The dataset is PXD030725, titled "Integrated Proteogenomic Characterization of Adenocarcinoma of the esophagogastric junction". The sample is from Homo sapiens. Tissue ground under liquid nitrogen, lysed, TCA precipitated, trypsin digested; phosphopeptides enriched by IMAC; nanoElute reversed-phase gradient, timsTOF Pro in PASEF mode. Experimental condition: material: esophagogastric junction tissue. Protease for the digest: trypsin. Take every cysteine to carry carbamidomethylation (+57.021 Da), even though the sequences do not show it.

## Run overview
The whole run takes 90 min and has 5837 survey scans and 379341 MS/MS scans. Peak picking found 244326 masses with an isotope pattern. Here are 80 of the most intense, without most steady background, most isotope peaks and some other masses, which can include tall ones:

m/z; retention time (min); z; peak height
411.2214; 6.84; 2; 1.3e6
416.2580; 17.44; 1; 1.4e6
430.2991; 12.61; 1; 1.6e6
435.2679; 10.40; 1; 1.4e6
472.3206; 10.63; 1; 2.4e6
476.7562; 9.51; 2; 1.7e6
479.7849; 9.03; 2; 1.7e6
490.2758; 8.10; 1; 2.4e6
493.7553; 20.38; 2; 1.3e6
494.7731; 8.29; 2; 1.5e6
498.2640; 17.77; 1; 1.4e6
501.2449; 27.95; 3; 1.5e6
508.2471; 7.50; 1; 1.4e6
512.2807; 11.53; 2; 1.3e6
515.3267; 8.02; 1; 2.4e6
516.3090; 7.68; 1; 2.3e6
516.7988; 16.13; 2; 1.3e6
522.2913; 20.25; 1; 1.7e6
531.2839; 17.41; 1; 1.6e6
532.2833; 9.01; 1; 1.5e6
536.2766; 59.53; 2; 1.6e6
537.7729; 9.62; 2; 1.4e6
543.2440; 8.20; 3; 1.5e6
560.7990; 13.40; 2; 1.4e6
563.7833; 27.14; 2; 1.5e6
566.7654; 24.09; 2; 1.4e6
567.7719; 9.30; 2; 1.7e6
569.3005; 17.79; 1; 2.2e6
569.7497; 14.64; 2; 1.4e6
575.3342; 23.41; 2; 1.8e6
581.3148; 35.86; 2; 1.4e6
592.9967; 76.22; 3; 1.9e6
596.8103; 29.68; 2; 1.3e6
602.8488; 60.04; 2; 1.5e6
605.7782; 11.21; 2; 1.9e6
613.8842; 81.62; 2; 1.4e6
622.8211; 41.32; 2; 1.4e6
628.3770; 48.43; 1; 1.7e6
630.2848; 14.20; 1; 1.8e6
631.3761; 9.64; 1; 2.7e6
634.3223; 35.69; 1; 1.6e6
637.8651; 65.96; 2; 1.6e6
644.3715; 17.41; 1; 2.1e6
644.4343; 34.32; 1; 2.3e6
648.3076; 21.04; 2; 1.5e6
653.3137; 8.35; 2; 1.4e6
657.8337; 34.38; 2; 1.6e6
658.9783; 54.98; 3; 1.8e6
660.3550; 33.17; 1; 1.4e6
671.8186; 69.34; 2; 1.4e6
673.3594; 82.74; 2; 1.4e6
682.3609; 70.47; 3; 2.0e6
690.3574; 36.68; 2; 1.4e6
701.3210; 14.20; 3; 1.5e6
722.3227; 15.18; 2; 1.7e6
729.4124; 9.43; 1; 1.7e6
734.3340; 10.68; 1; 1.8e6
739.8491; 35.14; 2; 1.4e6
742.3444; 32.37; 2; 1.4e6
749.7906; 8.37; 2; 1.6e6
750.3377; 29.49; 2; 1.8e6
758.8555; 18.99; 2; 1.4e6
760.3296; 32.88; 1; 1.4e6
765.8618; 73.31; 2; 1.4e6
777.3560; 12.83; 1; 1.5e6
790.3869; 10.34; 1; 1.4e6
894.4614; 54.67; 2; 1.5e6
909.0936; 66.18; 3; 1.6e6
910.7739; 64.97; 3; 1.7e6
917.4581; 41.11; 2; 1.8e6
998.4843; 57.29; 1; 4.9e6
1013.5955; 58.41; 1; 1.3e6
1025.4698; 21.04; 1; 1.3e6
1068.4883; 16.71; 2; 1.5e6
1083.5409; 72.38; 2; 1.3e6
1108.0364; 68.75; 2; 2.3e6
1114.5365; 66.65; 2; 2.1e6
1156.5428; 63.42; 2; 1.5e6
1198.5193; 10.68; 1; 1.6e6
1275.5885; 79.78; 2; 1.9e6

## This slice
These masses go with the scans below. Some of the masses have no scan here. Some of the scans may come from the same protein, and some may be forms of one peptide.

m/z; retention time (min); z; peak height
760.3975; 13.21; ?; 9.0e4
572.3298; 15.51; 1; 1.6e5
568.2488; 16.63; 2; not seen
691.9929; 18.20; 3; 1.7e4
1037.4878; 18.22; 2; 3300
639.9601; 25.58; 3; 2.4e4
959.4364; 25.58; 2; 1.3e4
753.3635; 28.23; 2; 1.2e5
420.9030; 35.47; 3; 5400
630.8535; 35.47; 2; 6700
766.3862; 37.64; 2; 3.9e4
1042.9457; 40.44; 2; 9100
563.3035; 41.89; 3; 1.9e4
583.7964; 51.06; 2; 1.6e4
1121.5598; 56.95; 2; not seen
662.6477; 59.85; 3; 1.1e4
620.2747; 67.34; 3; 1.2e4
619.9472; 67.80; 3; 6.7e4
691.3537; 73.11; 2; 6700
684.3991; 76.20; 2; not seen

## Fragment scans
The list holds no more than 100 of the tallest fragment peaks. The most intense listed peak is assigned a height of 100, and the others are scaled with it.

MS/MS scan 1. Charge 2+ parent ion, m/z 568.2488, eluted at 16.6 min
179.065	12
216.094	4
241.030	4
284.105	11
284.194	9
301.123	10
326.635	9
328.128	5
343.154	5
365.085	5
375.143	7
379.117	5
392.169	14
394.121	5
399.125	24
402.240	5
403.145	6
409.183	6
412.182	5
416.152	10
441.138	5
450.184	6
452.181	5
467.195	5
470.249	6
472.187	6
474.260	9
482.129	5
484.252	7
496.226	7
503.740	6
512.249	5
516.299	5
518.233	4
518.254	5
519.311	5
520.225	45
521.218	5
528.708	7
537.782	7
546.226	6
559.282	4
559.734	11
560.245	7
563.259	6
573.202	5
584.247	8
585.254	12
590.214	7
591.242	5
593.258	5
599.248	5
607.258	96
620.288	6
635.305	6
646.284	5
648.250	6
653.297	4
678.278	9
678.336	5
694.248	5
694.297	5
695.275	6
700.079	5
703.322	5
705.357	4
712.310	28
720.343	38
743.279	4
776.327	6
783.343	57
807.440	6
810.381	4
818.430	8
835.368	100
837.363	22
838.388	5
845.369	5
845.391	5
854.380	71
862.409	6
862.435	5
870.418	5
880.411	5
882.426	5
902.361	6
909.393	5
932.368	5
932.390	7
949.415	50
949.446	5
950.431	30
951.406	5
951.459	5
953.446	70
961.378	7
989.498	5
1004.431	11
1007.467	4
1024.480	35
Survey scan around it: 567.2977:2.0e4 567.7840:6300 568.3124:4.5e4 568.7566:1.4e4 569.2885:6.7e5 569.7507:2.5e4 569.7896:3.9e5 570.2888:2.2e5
Ions assigned:
- b2-NH3, 284.105
- y3-NH3, 375.143
- y3, 392.169
- b3-NH3, 399.125
- y7-H2O++, 409.183
- b3, 416.152
- y4, 520.225
- precursor-NH3++, 559.734
- b5-NH3, 599.248
- y5, 607.258
- y6-NH3, 703.322
- y6, 720.343
- y7, 835.368
- y8-NH3, 932.390
- y8, 949.415
- b8, 961.378
Match: WNDISQCGR [near certain, 99%]

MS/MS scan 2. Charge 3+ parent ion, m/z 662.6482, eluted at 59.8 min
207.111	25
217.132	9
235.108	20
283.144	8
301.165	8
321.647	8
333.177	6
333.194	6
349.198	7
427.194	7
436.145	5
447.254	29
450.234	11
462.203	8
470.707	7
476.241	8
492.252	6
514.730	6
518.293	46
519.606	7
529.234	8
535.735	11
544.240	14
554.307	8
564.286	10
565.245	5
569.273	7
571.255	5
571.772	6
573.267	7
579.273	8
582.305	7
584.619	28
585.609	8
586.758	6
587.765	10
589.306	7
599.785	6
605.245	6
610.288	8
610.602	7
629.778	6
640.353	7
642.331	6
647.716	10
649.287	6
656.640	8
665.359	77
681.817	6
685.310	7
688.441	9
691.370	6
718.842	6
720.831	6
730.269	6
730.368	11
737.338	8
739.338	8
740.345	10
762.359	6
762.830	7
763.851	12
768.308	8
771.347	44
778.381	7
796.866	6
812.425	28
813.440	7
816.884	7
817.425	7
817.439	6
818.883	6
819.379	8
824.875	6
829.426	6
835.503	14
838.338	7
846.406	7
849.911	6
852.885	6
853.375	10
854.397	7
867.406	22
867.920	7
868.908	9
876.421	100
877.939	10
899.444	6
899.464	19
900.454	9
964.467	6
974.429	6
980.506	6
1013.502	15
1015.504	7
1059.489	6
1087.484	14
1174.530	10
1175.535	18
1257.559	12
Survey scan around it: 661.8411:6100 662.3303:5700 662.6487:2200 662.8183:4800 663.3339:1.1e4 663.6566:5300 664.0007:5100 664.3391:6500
Ions assigned:
- a2, 207.111
- b2, 235.108
- y4, 447.254
- y8++, 450.234
- y5, 518.293
- b9-NH3++, 535.735
- b9++, 544.240
- a5, 554.307
- b5-H2O, 564.286
- y10++, 571.772
- b5, 582.305
- y15+++, 584.619
- b10++, 587.765
- precursor-H2O+++, 656.640
- y6, 665.359
- int. PLHFDE, 739.338
- y13-H2O++, 762.359
- y13-NH3++, 762.830
- y13++, 771.347
- y7, 812.425
- y14-H2O++, 818.883
- y14-NH3++, 819.379
- y15-H2O++, 867.406
- y15-NH3++, 867.920
- y15++, 876.421
- y8, 899.464
- y9, 1013.502
- a9, 1059.489
- b9, 1087.484
- b10, 1174.530
- y11, 1257.559
Match: SFPLHFDENSFFAGDKK [near certain, 99%]

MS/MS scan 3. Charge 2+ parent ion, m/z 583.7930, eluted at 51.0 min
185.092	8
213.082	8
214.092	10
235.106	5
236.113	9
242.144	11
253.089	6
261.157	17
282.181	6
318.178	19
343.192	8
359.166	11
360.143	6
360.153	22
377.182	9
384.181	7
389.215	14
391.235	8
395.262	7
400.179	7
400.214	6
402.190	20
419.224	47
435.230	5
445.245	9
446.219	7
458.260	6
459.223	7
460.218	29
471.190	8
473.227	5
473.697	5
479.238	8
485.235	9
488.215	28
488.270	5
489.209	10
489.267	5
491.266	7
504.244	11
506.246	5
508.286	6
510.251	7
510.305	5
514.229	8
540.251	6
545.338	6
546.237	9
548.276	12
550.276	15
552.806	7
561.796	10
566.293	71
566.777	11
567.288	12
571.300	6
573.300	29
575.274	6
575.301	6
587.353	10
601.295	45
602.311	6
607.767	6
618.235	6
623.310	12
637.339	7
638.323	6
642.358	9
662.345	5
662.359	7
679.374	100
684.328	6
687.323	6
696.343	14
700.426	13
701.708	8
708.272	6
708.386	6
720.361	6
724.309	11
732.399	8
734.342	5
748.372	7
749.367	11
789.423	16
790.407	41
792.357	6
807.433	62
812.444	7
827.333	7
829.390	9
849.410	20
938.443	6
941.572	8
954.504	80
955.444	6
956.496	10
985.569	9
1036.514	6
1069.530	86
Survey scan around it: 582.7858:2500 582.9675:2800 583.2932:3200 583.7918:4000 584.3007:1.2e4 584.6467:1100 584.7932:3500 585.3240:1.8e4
Ions assigned:
- a2, 185.092
- y2, 261.157
- y3, 318.178
- b3, 360.153
- int. FQL, 389.215
- y4, 419.224
- a4, 460.218
- b4-NH3, 471.190
- b4, 488.215
- int. DFQL, 504.244
- y5-H2O, 548.276
- y5, 566.293
- a5, 573.300
- precursor-NH3++, 575.274
- b5, 601.295
- y6-NH3, 662.345
- y6, 679.374
- b6, 748.372
- y7-H2O, 789.423
- y7-NH3, 790.407
- y7, 807.433
- b7, 849.410
- y8, 954.504
- y9, 1069.530
Match: PDFQLFTGNK [near certain, 99%]

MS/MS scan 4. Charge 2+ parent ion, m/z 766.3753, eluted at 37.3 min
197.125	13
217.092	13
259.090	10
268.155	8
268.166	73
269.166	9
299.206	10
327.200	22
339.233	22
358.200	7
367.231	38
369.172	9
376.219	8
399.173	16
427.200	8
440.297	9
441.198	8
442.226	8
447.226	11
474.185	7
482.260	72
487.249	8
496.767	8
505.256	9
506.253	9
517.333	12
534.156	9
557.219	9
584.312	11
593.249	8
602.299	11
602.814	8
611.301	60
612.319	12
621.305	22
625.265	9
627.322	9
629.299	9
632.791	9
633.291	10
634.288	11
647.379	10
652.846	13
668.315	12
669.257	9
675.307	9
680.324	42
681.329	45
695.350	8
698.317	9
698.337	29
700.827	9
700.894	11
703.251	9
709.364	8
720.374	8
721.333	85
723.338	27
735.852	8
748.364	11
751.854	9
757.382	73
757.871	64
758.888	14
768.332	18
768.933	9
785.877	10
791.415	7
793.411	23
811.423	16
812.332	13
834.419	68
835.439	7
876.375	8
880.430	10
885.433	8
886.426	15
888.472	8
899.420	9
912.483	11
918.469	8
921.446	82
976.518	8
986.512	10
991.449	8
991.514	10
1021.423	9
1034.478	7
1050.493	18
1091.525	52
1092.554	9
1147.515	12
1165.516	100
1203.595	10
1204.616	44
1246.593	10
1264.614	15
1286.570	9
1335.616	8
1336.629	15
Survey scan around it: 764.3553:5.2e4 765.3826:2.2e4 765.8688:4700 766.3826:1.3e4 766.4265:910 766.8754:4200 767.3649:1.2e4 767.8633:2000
Ions assigned:
- b2, 197.125
- int. EE, 259.090
- b3, 268.166
- b4, 367.231
- y3, 376.219
- b5, 482.260
- y4-H2O, 487.249
- y4, 505.256
- b6, 611.301
- y11++, 632.791
- y11++ isotope, 633.291
- y12++, 668.315
- b7-H2O, 680.324
- b7, 698.337
- y6, 721.333
- precursor-H2O++, 757.382
- precursor-NH3++, 757.871
- b8-H2O, 793.411
- b8, 811.423
- y7, 834.419
- b9-H2O, 880.430
- y8, 921.446
- y9, 1050.493
- y10-H2O, 1147.515
- y10, 1165.516
- y11-H2O, 1246.593
- y11, 1264.614
- y12, 1335.616
Match: (+26.02)-LGAVDESLSEETQK [very likely, 90%]

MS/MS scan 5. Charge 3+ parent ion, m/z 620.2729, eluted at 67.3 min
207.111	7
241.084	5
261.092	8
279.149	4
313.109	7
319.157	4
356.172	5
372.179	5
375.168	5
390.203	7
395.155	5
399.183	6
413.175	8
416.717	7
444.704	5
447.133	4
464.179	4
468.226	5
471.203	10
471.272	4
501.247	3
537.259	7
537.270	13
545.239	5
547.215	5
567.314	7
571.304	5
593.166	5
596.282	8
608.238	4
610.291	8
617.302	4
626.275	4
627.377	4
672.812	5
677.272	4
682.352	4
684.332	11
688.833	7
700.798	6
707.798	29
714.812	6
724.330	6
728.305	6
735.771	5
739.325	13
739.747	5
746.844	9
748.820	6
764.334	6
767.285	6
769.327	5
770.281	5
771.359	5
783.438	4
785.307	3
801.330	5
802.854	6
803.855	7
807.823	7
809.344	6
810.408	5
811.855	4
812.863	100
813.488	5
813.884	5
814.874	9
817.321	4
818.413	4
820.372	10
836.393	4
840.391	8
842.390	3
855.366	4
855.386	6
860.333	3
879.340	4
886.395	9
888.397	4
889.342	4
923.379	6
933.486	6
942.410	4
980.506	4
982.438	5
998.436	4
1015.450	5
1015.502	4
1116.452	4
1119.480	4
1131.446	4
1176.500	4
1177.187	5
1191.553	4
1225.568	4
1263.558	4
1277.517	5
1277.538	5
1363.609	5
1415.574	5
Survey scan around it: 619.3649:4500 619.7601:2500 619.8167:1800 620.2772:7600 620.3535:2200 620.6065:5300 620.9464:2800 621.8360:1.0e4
Against scan 2, the neutral mass is about 127.13 Da lighter. Shifted by that mass, divided by the ion's charge: that scan's y9 to 886.395 (y8 here), y13++ to 707.798 (y12++ here), y15++ to 812.863 (y14++ here).
Ions assigned:
- a2, 207.111
- y3, 319.157
- y4, 390.203
- int. DEN(+0.98)S, 447.133
- y5, 537.270
- y6, 684.332
- y12++, 707.798
- y13++, 764.334
- y7, 771.359
- y14-H2O++, 803.855
- y14++, 812.863
- y8, 886.395
- y9, 1015.450
- y11, 1277.538
Match: SFPLHFDEN(+0.98)SFFAGDK [near certain, 99%]

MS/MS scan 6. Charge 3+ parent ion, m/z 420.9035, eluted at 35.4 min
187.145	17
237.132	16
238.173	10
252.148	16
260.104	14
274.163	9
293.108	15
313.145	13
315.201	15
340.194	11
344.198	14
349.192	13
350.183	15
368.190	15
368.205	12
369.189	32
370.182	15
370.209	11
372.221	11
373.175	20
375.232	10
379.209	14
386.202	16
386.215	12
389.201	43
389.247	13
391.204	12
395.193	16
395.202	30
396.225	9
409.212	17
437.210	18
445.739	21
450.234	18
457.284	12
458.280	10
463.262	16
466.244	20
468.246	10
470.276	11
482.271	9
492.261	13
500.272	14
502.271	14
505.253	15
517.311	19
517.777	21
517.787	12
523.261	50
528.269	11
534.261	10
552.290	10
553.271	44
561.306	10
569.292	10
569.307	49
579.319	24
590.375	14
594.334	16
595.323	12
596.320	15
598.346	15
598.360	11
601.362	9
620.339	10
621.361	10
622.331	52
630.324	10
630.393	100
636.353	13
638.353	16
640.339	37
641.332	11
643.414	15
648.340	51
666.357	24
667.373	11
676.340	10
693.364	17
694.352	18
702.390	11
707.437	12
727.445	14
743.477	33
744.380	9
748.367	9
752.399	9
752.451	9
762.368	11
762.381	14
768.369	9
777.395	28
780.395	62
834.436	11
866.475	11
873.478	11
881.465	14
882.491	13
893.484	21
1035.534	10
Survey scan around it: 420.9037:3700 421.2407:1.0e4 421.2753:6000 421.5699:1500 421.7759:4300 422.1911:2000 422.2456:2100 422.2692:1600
Ions assigned:
- y2-H2O, 237.132
- y3, 369.189
- y7++, 389.201
- y8++, 445.739
- y4, 482.271
- y10++, 517.777
- y5, 569.307
- b6, 621.361
- y6-H2O, 622.331
- y6, 640.339
- y7, 777.395
Match: LISGLHASINVH [near certain, 99%]

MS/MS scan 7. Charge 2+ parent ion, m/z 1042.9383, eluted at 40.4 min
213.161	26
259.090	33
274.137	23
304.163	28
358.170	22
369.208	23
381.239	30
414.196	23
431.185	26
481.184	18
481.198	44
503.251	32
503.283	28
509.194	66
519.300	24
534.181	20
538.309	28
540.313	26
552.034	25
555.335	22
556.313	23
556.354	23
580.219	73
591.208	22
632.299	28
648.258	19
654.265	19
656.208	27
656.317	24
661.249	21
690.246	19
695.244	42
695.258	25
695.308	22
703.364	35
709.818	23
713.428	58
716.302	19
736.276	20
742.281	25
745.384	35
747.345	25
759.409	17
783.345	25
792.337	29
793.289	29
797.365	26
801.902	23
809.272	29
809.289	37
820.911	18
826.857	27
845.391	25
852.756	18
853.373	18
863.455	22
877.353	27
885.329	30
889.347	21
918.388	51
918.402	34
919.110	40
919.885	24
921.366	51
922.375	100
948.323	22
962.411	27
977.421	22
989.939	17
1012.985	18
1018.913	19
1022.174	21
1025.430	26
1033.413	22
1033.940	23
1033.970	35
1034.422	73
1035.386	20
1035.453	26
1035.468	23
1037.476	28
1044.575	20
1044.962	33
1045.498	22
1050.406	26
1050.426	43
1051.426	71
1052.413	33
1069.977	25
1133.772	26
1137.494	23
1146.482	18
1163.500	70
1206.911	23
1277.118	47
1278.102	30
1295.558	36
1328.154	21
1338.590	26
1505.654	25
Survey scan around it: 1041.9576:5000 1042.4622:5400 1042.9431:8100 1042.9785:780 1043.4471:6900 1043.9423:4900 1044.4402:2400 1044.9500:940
Ions assigned:
- y2, 304.163
- y3-NH3, 358.170
- int. AN(+0.98)NL, 414.196
- y4, 503.251
- b4, 509.194
- b5, 580.219
- y5, 632.299
- b6, 695.258
- y6, 792.337
- b7, 809.289
- y14++, 853.373
- y7, 921.366
- b8, 922.375
- precursor-H2O++, 1033.940
- precursor-NH3++, 1034.422
- b9, 1035.468
- y8, 1050.406
- b10-H2O, 1146.482
- y9, 1163.500
- y12, 1505.654
Match: YSEEAN(+0.98)NLIEECEQAER [toss-up, 60%]; alternatively YSEEANN(+0.98)LIEECEQAER [toss-up, 40%]

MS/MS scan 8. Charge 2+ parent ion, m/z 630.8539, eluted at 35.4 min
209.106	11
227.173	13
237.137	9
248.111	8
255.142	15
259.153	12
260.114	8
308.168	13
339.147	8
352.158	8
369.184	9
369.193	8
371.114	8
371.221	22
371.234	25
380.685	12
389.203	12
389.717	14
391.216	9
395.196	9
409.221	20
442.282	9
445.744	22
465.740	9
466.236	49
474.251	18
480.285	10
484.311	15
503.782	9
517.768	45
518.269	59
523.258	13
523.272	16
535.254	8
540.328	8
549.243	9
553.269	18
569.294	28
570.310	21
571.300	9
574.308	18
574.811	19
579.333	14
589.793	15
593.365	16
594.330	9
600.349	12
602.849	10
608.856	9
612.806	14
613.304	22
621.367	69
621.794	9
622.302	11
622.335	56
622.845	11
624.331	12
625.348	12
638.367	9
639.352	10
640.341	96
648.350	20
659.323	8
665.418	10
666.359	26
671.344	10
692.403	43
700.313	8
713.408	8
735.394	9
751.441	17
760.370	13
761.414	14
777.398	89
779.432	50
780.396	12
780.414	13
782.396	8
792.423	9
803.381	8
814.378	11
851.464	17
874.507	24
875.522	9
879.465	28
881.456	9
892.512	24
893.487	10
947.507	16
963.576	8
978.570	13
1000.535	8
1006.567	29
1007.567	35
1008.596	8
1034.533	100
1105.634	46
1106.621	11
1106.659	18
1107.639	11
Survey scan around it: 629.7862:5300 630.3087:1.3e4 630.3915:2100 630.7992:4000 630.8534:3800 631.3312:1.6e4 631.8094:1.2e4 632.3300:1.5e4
The same neutral mass as scan 6, in a different charge state and at about the same time. Shared peaks include that scan's b6, y3, y5, y6, y7, y7++, y8++ and y10++.
Ions assigned:
- b2, 227.173
- y2, 255.142
- int. GLH, 308.168
- y3-NH3, 352.158
- y3, 369.184
- b4, 371.234
- y7-NH3++, 380.685
- y7++, 389.203
- y8++, 445.744
- y9-NH3++, 465.740
- y9++, 474.251
- b5, 484.311
- b10++, 503.782
- y10++, 517.768
- y5, 569.294
- y11++, 574.308
- y11++ isotope, 574.811
- b6, 621.367
- precursor-NH3++, 622.335
- y6, 640.341
- b7, 692.403
- a8, 751.441
- y7-NH3, 760.370
- b8-H2O, 761.414
- y7, 777.398
- b8, 779.432
- b9-H2O, 874.507
- b9, 892.512
- y9, 947.507
- a10, 978.570
- b10, 1006.567
- b10 isotope, 1007.567
- y10, 1034.533
- b11, 1105.634
Match: LISGLHASINVH [near certain, 99%]

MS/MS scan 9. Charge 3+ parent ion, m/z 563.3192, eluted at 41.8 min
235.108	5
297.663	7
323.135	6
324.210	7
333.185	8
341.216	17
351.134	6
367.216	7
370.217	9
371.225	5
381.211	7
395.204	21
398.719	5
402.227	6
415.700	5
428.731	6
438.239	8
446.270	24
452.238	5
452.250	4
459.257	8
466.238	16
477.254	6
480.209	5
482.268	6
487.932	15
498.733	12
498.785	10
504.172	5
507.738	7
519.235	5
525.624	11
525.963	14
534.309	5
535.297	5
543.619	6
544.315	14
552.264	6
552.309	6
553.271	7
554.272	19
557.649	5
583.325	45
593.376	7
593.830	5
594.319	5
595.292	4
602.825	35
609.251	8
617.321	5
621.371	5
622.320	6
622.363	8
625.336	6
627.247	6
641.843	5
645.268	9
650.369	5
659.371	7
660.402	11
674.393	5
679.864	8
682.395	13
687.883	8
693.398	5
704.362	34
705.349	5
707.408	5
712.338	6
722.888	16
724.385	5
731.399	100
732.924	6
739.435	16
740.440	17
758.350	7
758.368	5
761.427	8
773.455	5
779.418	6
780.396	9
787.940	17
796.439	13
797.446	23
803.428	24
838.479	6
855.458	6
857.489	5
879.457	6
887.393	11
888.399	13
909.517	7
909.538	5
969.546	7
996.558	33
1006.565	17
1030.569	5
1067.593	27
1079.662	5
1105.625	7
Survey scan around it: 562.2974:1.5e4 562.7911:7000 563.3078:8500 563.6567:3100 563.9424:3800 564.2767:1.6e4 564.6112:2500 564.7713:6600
Relative to scan 8, the neutral mass is about 427.24 Da heavier. Recurring here: that scan's b4, b6, b10 and b11. Moved by the same mass, divided by the ion's charge: that scan's y2 to 682.395 (y6 here), y3 to 796.439 (y7 here), y5 to 996.558 (y9 here), y6 to 1067.593 (y10 here), y7++ to 602.825 (y11++ here).
Ions assigned:
- y3, 333.185
- b4, 371.225
- int. SGLH, 395.204
- y7++, 398.719
- y4, 446.270
- y14+++, 487.932
- y9++, 498.785
- y10++, 534.309
- b11-H2O++, 544.315
- precursor-NH3+++, 557.649
- y5, 583.325
- a6, 593.376
- y11-H2O++, 593.830
- y11-NH3++, 594.319
- y11++, 602.825
- b6, 621.371
- y12-H2O++, 650.369
- y12++, 659.371
- b7-H2O, 674.393
- y6, 682.395
- y13++, 687.883
- y14-NH3++, 722.888
- y14++, 731.399
- b8-H2O, 761.427
- y7-NH3, 779.418
- y15++, 787.940
- y7, 796.439
- y8, 909.517
- y9, 996.558
- b10, 1006.565
- y10, 1067.593
- b11, 1105.625
Match: LISGLHASINVHLSAR [near certain, 99%]
Probable co-eluting peptide: EKEEELEVSFEPPK, 3+, precursor 563.94. Ions: y3 341.216, b5 645.268, y6 704.362, b6 758.350, y7 803.428, b7 887.393

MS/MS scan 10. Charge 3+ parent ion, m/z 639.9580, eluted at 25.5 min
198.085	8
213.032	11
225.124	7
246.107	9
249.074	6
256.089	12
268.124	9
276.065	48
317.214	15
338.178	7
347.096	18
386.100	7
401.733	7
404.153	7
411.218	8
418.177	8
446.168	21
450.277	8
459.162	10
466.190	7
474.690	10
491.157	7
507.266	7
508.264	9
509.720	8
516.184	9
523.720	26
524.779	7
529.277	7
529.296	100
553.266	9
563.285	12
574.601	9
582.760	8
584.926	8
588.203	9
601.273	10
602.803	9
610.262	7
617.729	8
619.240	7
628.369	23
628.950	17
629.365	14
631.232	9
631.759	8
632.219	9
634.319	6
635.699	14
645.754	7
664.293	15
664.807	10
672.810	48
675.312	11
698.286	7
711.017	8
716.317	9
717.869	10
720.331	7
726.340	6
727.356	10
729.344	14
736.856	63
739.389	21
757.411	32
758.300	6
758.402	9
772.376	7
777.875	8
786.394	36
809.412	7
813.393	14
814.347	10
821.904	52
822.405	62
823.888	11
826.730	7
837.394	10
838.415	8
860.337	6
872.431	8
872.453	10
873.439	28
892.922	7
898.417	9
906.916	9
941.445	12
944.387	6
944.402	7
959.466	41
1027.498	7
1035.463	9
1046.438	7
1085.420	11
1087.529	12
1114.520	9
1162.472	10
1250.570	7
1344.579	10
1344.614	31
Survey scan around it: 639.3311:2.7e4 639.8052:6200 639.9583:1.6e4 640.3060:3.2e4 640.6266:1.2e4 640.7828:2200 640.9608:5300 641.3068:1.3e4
Ions assigned:
- b2, 276.065
- y3, 317.214
- b3, 347.096
- a4, 418.177
- b4, 446.168
- int. CQSD, 491.157
- b9++, 523.720
- y5, 529.296
- y6, 628.369
- b11++, 645.754
- y12-NH3++, 664.293
- y12++, 672.810
- y13++, 736.856
- y7-H2O, 739.389
- y7, 757.411
- y14-NH3++, 777.875
- y14++, 786.394
- y15-NH3++, 813.393
- y15++, 821.904
- y15++ isotope, 822.405
- y8, 872.431
- y16-H2O++, 892.922
- y9-H2O, 941.445
- y9, 959.466
- b9, 1046.438
- y10, 1087.529
- y12, 1344.614
Match: DCAVKPCQSDEVPDGIK [near certain, 99%]

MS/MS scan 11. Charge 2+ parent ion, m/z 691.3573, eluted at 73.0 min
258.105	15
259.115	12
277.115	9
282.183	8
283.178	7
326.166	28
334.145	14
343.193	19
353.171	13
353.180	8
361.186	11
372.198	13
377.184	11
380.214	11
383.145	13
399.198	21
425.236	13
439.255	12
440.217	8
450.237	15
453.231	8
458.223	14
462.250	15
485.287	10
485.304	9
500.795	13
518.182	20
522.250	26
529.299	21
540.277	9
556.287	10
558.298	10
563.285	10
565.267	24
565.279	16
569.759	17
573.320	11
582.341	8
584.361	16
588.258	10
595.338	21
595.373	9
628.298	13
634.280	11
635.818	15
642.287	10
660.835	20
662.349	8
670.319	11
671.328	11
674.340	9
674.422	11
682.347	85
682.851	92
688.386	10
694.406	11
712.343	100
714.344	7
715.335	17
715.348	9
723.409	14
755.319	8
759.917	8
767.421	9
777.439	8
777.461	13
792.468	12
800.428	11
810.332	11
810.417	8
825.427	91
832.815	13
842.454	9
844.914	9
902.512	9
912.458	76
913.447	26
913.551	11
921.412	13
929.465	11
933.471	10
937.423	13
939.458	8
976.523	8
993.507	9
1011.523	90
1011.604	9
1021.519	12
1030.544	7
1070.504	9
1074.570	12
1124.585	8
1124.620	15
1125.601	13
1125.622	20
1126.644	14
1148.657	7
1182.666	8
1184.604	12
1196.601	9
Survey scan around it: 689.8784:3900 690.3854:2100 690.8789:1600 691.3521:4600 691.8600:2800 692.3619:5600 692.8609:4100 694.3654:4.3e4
Ions assigned:
- b2, 258.105
- a3, 343.193
- b3-H2O, 353.180
- y4, 450.237
- b4-NH3, 453.231
- b5-NH3, 540.277
- y5, 565.267
- precursor-H2O++, 682.347
- precursor-NH3++, 682.851
- y6, 712.343
- b7-NH3, 800.428
- y7, 825.427
- y8, 912.458
- y9-H2O, 993.507
- y9, 1011.523
- y10, 1124.620
- y10 isotope, 1125.622
Match: QEIVSLFN(+0.98)AFGR [near certain, 98%]

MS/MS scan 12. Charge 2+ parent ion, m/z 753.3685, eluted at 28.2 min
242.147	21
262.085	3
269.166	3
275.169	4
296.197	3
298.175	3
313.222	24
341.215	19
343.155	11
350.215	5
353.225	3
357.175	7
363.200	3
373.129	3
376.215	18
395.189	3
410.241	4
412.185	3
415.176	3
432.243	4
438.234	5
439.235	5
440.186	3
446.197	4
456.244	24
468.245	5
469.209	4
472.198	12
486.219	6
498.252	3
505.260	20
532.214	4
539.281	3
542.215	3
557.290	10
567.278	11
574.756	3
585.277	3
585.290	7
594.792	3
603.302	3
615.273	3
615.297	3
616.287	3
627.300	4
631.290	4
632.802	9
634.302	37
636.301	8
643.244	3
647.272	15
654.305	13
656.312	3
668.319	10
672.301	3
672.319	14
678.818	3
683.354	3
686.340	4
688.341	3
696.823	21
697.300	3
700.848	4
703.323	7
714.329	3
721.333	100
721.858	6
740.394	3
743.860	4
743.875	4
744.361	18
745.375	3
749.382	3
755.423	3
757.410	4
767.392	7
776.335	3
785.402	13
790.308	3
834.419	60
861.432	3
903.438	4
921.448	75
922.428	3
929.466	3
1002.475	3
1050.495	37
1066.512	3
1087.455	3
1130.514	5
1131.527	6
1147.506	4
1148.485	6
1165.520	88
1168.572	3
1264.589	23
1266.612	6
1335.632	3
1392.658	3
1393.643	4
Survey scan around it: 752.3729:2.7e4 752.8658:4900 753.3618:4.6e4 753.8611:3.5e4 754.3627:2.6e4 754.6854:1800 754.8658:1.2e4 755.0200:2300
Relative to scan 4, the neutral mass is about 26.01 Da lighter. Shared peaks include scan 4's y7, y8, y9, y10, y11, y11++, y12 and y12++. Moved by the same mass: that scan's b3 to 242.147, b4 to 341.215, b5 to 456.244, b6 to 585.290, b7 to 672.319.
Ions assigned:
- b3, 242.147
- y2, 275.169
- a4, 313.222
- b4, 341.215
- y3, 376.215
- b5-H2O, 438.234
- b5, 456.244
- y4, 505.260
- a6, 557.290
- b6-H2O, 567.278
- y10-NH3++, 574.756
- b6, 585.290
- y5-H2O, 616.287
- y11++, 632.802
- y5, 634.302
- b7-H2O, 654.305
- y12++, 668.319
- b7, 672.319
- y13++, 696.823
- y6-H2O, 703.323
- y6, 721.333
- precursor-H2O++, 744.361
- a8, 757.410
- b8-H2O, 767.392
- b8, 785.402
- y7, 834.419
- y8-H2O, 903.438
- y8, 921.448
- y9, 1050.495
- b11, 1130.514
- b11 isotope, 1131.527
- y10-H2O, 1147.506
- y10-NH3, 1148.485
- y10, 1165.520
- y11, 1264.589
- y12, 1335.632
- y13, 1392.658
Match: LGAVDESLSEETQK [near certain, 99%]

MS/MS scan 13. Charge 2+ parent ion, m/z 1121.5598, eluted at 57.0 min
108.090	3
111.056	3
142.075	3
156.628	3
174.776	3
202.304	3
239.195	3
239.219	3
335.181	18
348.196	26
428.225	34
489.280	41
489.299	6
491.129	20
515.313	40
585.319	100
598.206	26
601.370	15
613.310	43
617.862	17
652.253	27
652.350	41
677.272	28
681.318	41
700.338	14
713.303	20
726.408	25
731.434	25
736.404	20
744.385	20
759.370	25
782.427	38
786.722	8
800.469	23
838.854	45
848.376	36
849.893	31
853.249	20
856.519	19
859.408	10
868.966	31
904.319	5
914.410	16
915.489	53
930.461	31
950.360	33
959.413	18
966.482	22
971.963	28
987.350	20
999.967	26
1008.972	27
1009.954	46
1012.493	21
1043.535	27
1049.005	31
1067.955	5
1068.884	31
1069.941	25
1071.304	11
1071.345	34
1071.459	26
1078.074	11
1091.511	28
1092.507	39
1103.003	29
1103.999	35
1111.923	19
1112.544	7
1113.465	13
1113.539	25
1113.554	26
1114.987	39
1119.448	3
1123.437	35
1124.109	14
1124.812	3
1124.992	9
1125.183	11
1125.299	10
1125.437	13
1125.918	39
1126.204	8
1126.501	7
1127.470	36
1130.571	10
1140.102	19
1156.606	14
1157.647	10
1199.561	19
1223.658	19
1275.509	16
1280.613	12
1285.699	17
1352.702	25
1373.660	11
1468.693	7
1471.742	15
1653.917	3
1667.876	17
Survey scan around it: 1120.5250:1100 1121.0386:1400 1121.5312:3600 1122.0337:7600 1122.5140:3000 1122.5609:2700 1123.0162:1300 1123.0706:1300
Ions assigned:
- b3, 428.225
- y5, 601.370
- b5, 613.310
- b6, 700.338
- y7, 800.469
- y8, 915.489
- y17++, 971.963
- y9, 1043.535
- precursor-H2O++, 1112.544
- b10, 1199.561
Match: IWQNASEEQLQDAQLAIER [long shot, 35%]

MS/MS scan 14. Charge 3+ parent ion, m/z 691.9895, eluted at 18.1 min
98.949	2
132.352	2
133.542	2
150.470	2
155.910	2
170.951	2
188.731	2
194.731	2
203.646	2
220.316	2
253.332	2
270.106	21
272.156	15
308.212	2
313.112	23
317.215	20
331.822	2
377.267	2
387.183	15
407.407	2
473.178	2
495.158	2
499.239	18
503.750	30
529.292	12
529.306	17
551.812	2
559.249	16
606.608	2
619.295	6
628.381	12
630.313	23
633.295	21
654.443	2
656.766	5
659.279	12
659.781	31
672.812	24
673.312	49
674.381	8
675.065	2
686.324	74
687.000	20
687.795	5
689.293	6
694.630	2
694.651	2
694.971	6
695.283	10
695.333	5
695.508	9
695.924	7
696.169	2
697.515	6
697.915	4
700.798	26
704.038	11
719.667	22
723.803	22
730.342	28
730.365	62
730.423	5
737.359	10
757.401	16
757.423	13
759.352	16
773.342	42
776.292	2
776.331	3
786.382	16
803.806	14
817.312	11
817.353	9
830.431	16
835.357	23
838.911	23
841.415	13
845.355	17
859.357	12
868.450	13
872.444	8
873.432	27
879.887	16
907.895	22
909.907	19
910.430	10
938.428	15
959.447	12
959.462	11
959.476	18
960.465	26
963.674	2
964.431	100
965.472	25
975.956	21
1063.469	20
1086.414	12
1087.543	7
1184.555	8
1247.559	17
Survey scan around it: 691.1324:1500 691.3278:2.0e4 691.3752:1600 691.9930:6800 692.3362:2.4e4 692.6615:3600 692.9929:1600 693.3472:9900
Against scan 10, the neutral mass is about 156.09 Da heavier. Recurring here: scan 10's y3, y5, y7, y8, y9, y10, y12++ and y14++. Shifted by that mass, divided by the ion's charge: scan 10's b11++ to 723.803 (b12++ here).
Ions assigned:
- int. PDG, 270.106
- y3, 317.215
- int. PCQS, 473.178
- y5, 529.292
- b11++, 659.279
- y12++, 672.812
- precursor-NH3+++, 686.324
- b12++, 723.803
- b6, 730.365
- y7, 757.401
- b13++, 773.342
- y14++, 786.382
- y8, 872.444
- b16++, 907.895
- y17++, 959.447
- y9, 959.462
- b17++, 964.431
- y10, 1087.543
- y11, 1247.559
Match: RDCAVKPCQSDEVPDGIK [near certain, 99%]

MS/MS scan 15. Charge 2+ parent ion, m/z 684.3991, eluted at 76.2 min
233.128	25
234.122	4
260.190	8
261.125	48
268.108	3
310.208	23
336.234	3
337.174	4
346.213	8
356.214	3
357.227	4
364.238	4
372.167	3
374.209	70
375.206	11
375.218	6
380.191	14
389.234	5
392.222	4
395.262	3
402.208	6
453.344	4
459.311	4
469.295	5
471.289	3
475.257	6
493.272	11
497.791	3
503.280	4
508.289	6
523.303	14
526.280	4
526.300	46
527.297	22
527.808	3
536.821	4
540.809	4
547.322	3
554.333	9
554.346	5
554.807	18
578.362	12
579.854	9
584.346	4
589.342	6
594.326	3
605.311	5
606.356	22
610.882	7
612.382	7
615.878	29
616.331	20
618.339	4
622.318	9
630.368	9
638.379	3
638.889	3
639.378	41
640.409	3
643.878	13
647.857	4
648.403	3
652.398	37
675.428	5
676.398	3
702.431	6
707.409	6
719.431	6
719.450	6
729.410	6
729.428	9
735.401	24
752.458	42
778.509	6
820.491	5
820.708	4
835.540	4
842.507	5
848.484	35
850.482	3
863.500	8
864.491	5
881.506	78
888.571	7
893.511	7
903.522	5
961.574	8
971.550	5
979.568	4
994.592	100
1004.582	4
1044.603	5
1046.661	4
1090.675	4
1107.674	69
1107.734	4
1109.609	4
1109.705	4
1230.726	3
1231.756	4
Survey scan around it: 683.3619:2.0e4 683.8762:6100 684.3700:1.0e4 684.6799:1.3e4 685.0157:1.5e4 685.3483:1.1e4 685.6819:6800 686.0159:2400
Ions assigned:
- a2, 233.128
- b2, 261.125
- a3, 346.213
- b3, 374.209
- int. LHE, 380.191
- y3, 389.234
- int. EILH, 493.272
- y8++, 497.791
- y4-H2O, 508.289
- y4, 526.300
- y9++, 554.346
- b9++, 554.807
- y10++, 610.882
- b5, 616.331
- y5, 639.378
- precursor-CH4SO++, 652.398
- b6, 729.428
- y6, 752.458
- b7-CH4SO, 778.509
- b7, 842.507
- y7-H2O, 863.500
- y7-NH3, 864.491
- y7, 881.506
- b8, 979.568
- y8, 994.592
- b9-CH4SO, 1044.603
- y9, 1107.674
Match: M(+15.99)LLLEILHEIK [near certain, 99%]

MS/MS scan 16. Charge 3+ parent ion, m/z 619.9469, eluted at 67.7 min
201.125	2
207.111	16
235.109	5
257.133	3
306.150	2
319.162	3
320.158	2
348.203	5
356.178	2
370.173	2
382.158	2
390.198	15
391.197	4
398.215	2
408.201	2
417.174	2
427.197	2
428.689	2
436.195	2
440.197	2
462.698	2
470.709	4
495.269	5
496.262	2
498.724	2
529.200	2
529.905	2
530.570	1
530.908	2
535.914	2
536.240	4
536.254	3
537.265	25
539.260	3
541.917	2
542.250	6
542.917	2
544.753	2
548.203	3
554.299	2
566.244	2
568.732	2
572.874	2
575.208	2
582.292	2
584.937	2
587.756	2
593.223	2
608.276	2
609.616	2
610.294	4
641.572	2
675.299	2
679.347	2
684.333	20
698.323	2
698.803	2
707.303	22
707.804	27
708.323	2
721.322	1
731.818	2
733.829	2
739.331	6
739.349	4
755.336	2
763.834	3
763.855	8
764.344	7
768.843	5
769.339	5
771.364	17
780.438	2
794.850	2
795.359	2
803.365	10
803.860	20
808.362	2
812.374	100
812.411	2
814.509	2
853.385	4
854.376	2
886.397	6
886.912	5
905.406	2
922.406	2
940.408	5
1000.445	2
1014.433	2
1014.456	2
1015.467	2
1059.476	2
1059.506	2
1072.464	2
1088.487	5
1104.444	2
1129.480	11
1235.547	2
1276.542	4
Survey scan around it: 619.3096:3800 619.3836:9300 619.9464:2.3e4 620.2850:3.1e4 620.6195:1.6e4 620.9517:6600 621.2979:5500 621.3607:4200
Compared with scan 5, this peptide measures about 0.98 Da lighter. Recurring here: scan 5's y3, y4, y5, y6 and y7. Shifted by that mass, divided by the ion's charge: that scan's y9 to 1014.456, y11 to 1276.542, y12++ to 707.303, y13++ to 763.855, y14++ to 812.374.
Ions assigned:
- a2, 207.111
- b2, 235.109
- y3, 319.162
- int. PLH, 348.203
- b6-H2O++, 356.178
- y4, 390.198
- int. LHF, 398.215
- int. FPLH, 495.269
- y9-H2O++, 498.724
- int. HFDE, 529.200
- y5, 537.265
- y14+++, 541.917
- b5, 582.292
- b10++, 587.756
- int. PLHFD, 610.294
- y6, 684.333
- y12-NH3++, 698.803
- y12++, 707.303
- y12++ isotope, 707.804
- y13-NH3++, 755.336
- y13++, 763.855
- y7, 771.364
- y14-H2O++, 803.365
- y14-NH3++, 803.860
- y14++, 812.374
- y9, 1014.456
- y10, 1129.480
- y11, 1276.542
Match: SFPLHFDENSFFAGDK [near certain, 99%]

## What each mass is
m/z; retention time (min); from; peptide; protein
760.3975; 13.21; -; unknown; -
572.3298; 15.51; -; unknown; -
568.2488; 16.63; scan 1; WNDISQCGR; ERO1A
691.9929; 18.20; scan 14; RDCAVKPCQSDEVPDGIK; ERO1A
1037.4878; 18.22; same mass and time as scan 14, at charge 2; RDCAVKPCQSDEVPDGIK; ERO1A
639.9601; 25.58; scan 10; DCAVKPCQSDEVPDGIK; ERO1A
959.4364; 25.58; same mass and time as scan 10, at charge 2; DCAVKPCQSDEVPDGIK; ERO1A
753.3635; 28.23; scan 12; LGAVDESLSEETQK; ERO1A
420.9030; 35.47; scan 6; LISGLHASINVH; ERO1A
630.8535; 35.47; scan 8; LISGLHASINVH; ERO1A
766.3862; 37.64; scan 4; (+26.02)-LGAVDESLSEETQK; ERO1A
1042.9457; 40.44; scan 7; YSEEAN(+0.98)NLIEECEQAER (site uncertain); ERO1A
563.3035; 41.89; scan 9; LISGLHASINVHLSAR; ERO1A
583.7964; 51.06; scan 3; PDFQLFTGNK; ERO1A
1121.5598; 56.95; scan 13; IWQNASEEQLQDAQLAIER (only a guess); GAPVD1, if the peptide is right
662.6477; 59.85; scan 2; SFPLHFDENSFFAGDKK; ERO1A
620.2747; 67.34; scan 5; SFPLHFDEN(+0.98)SFFAGDK; ERO1A
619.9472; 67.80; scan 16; SFPLHFDENSFFAGDK; ERO1A
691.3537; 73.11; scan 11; QEIVSLFN(+0.98)AFGR; ERO1A
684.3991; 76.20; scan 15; M(+15.99)LLLEILHEIK; ERO1A

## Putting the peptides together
- Scans 1, 2, 3, 4, 5, 6, 7, 8, 9, 10, 11, 12, 14, 15 and 16: 12 peptides of ERO1-like protein alpha (ERO1A, Q96HE7). These scans cover residues 88-114, 120-150, 250-265, 325-334, 342-369 and 438-449 of its 468 residues.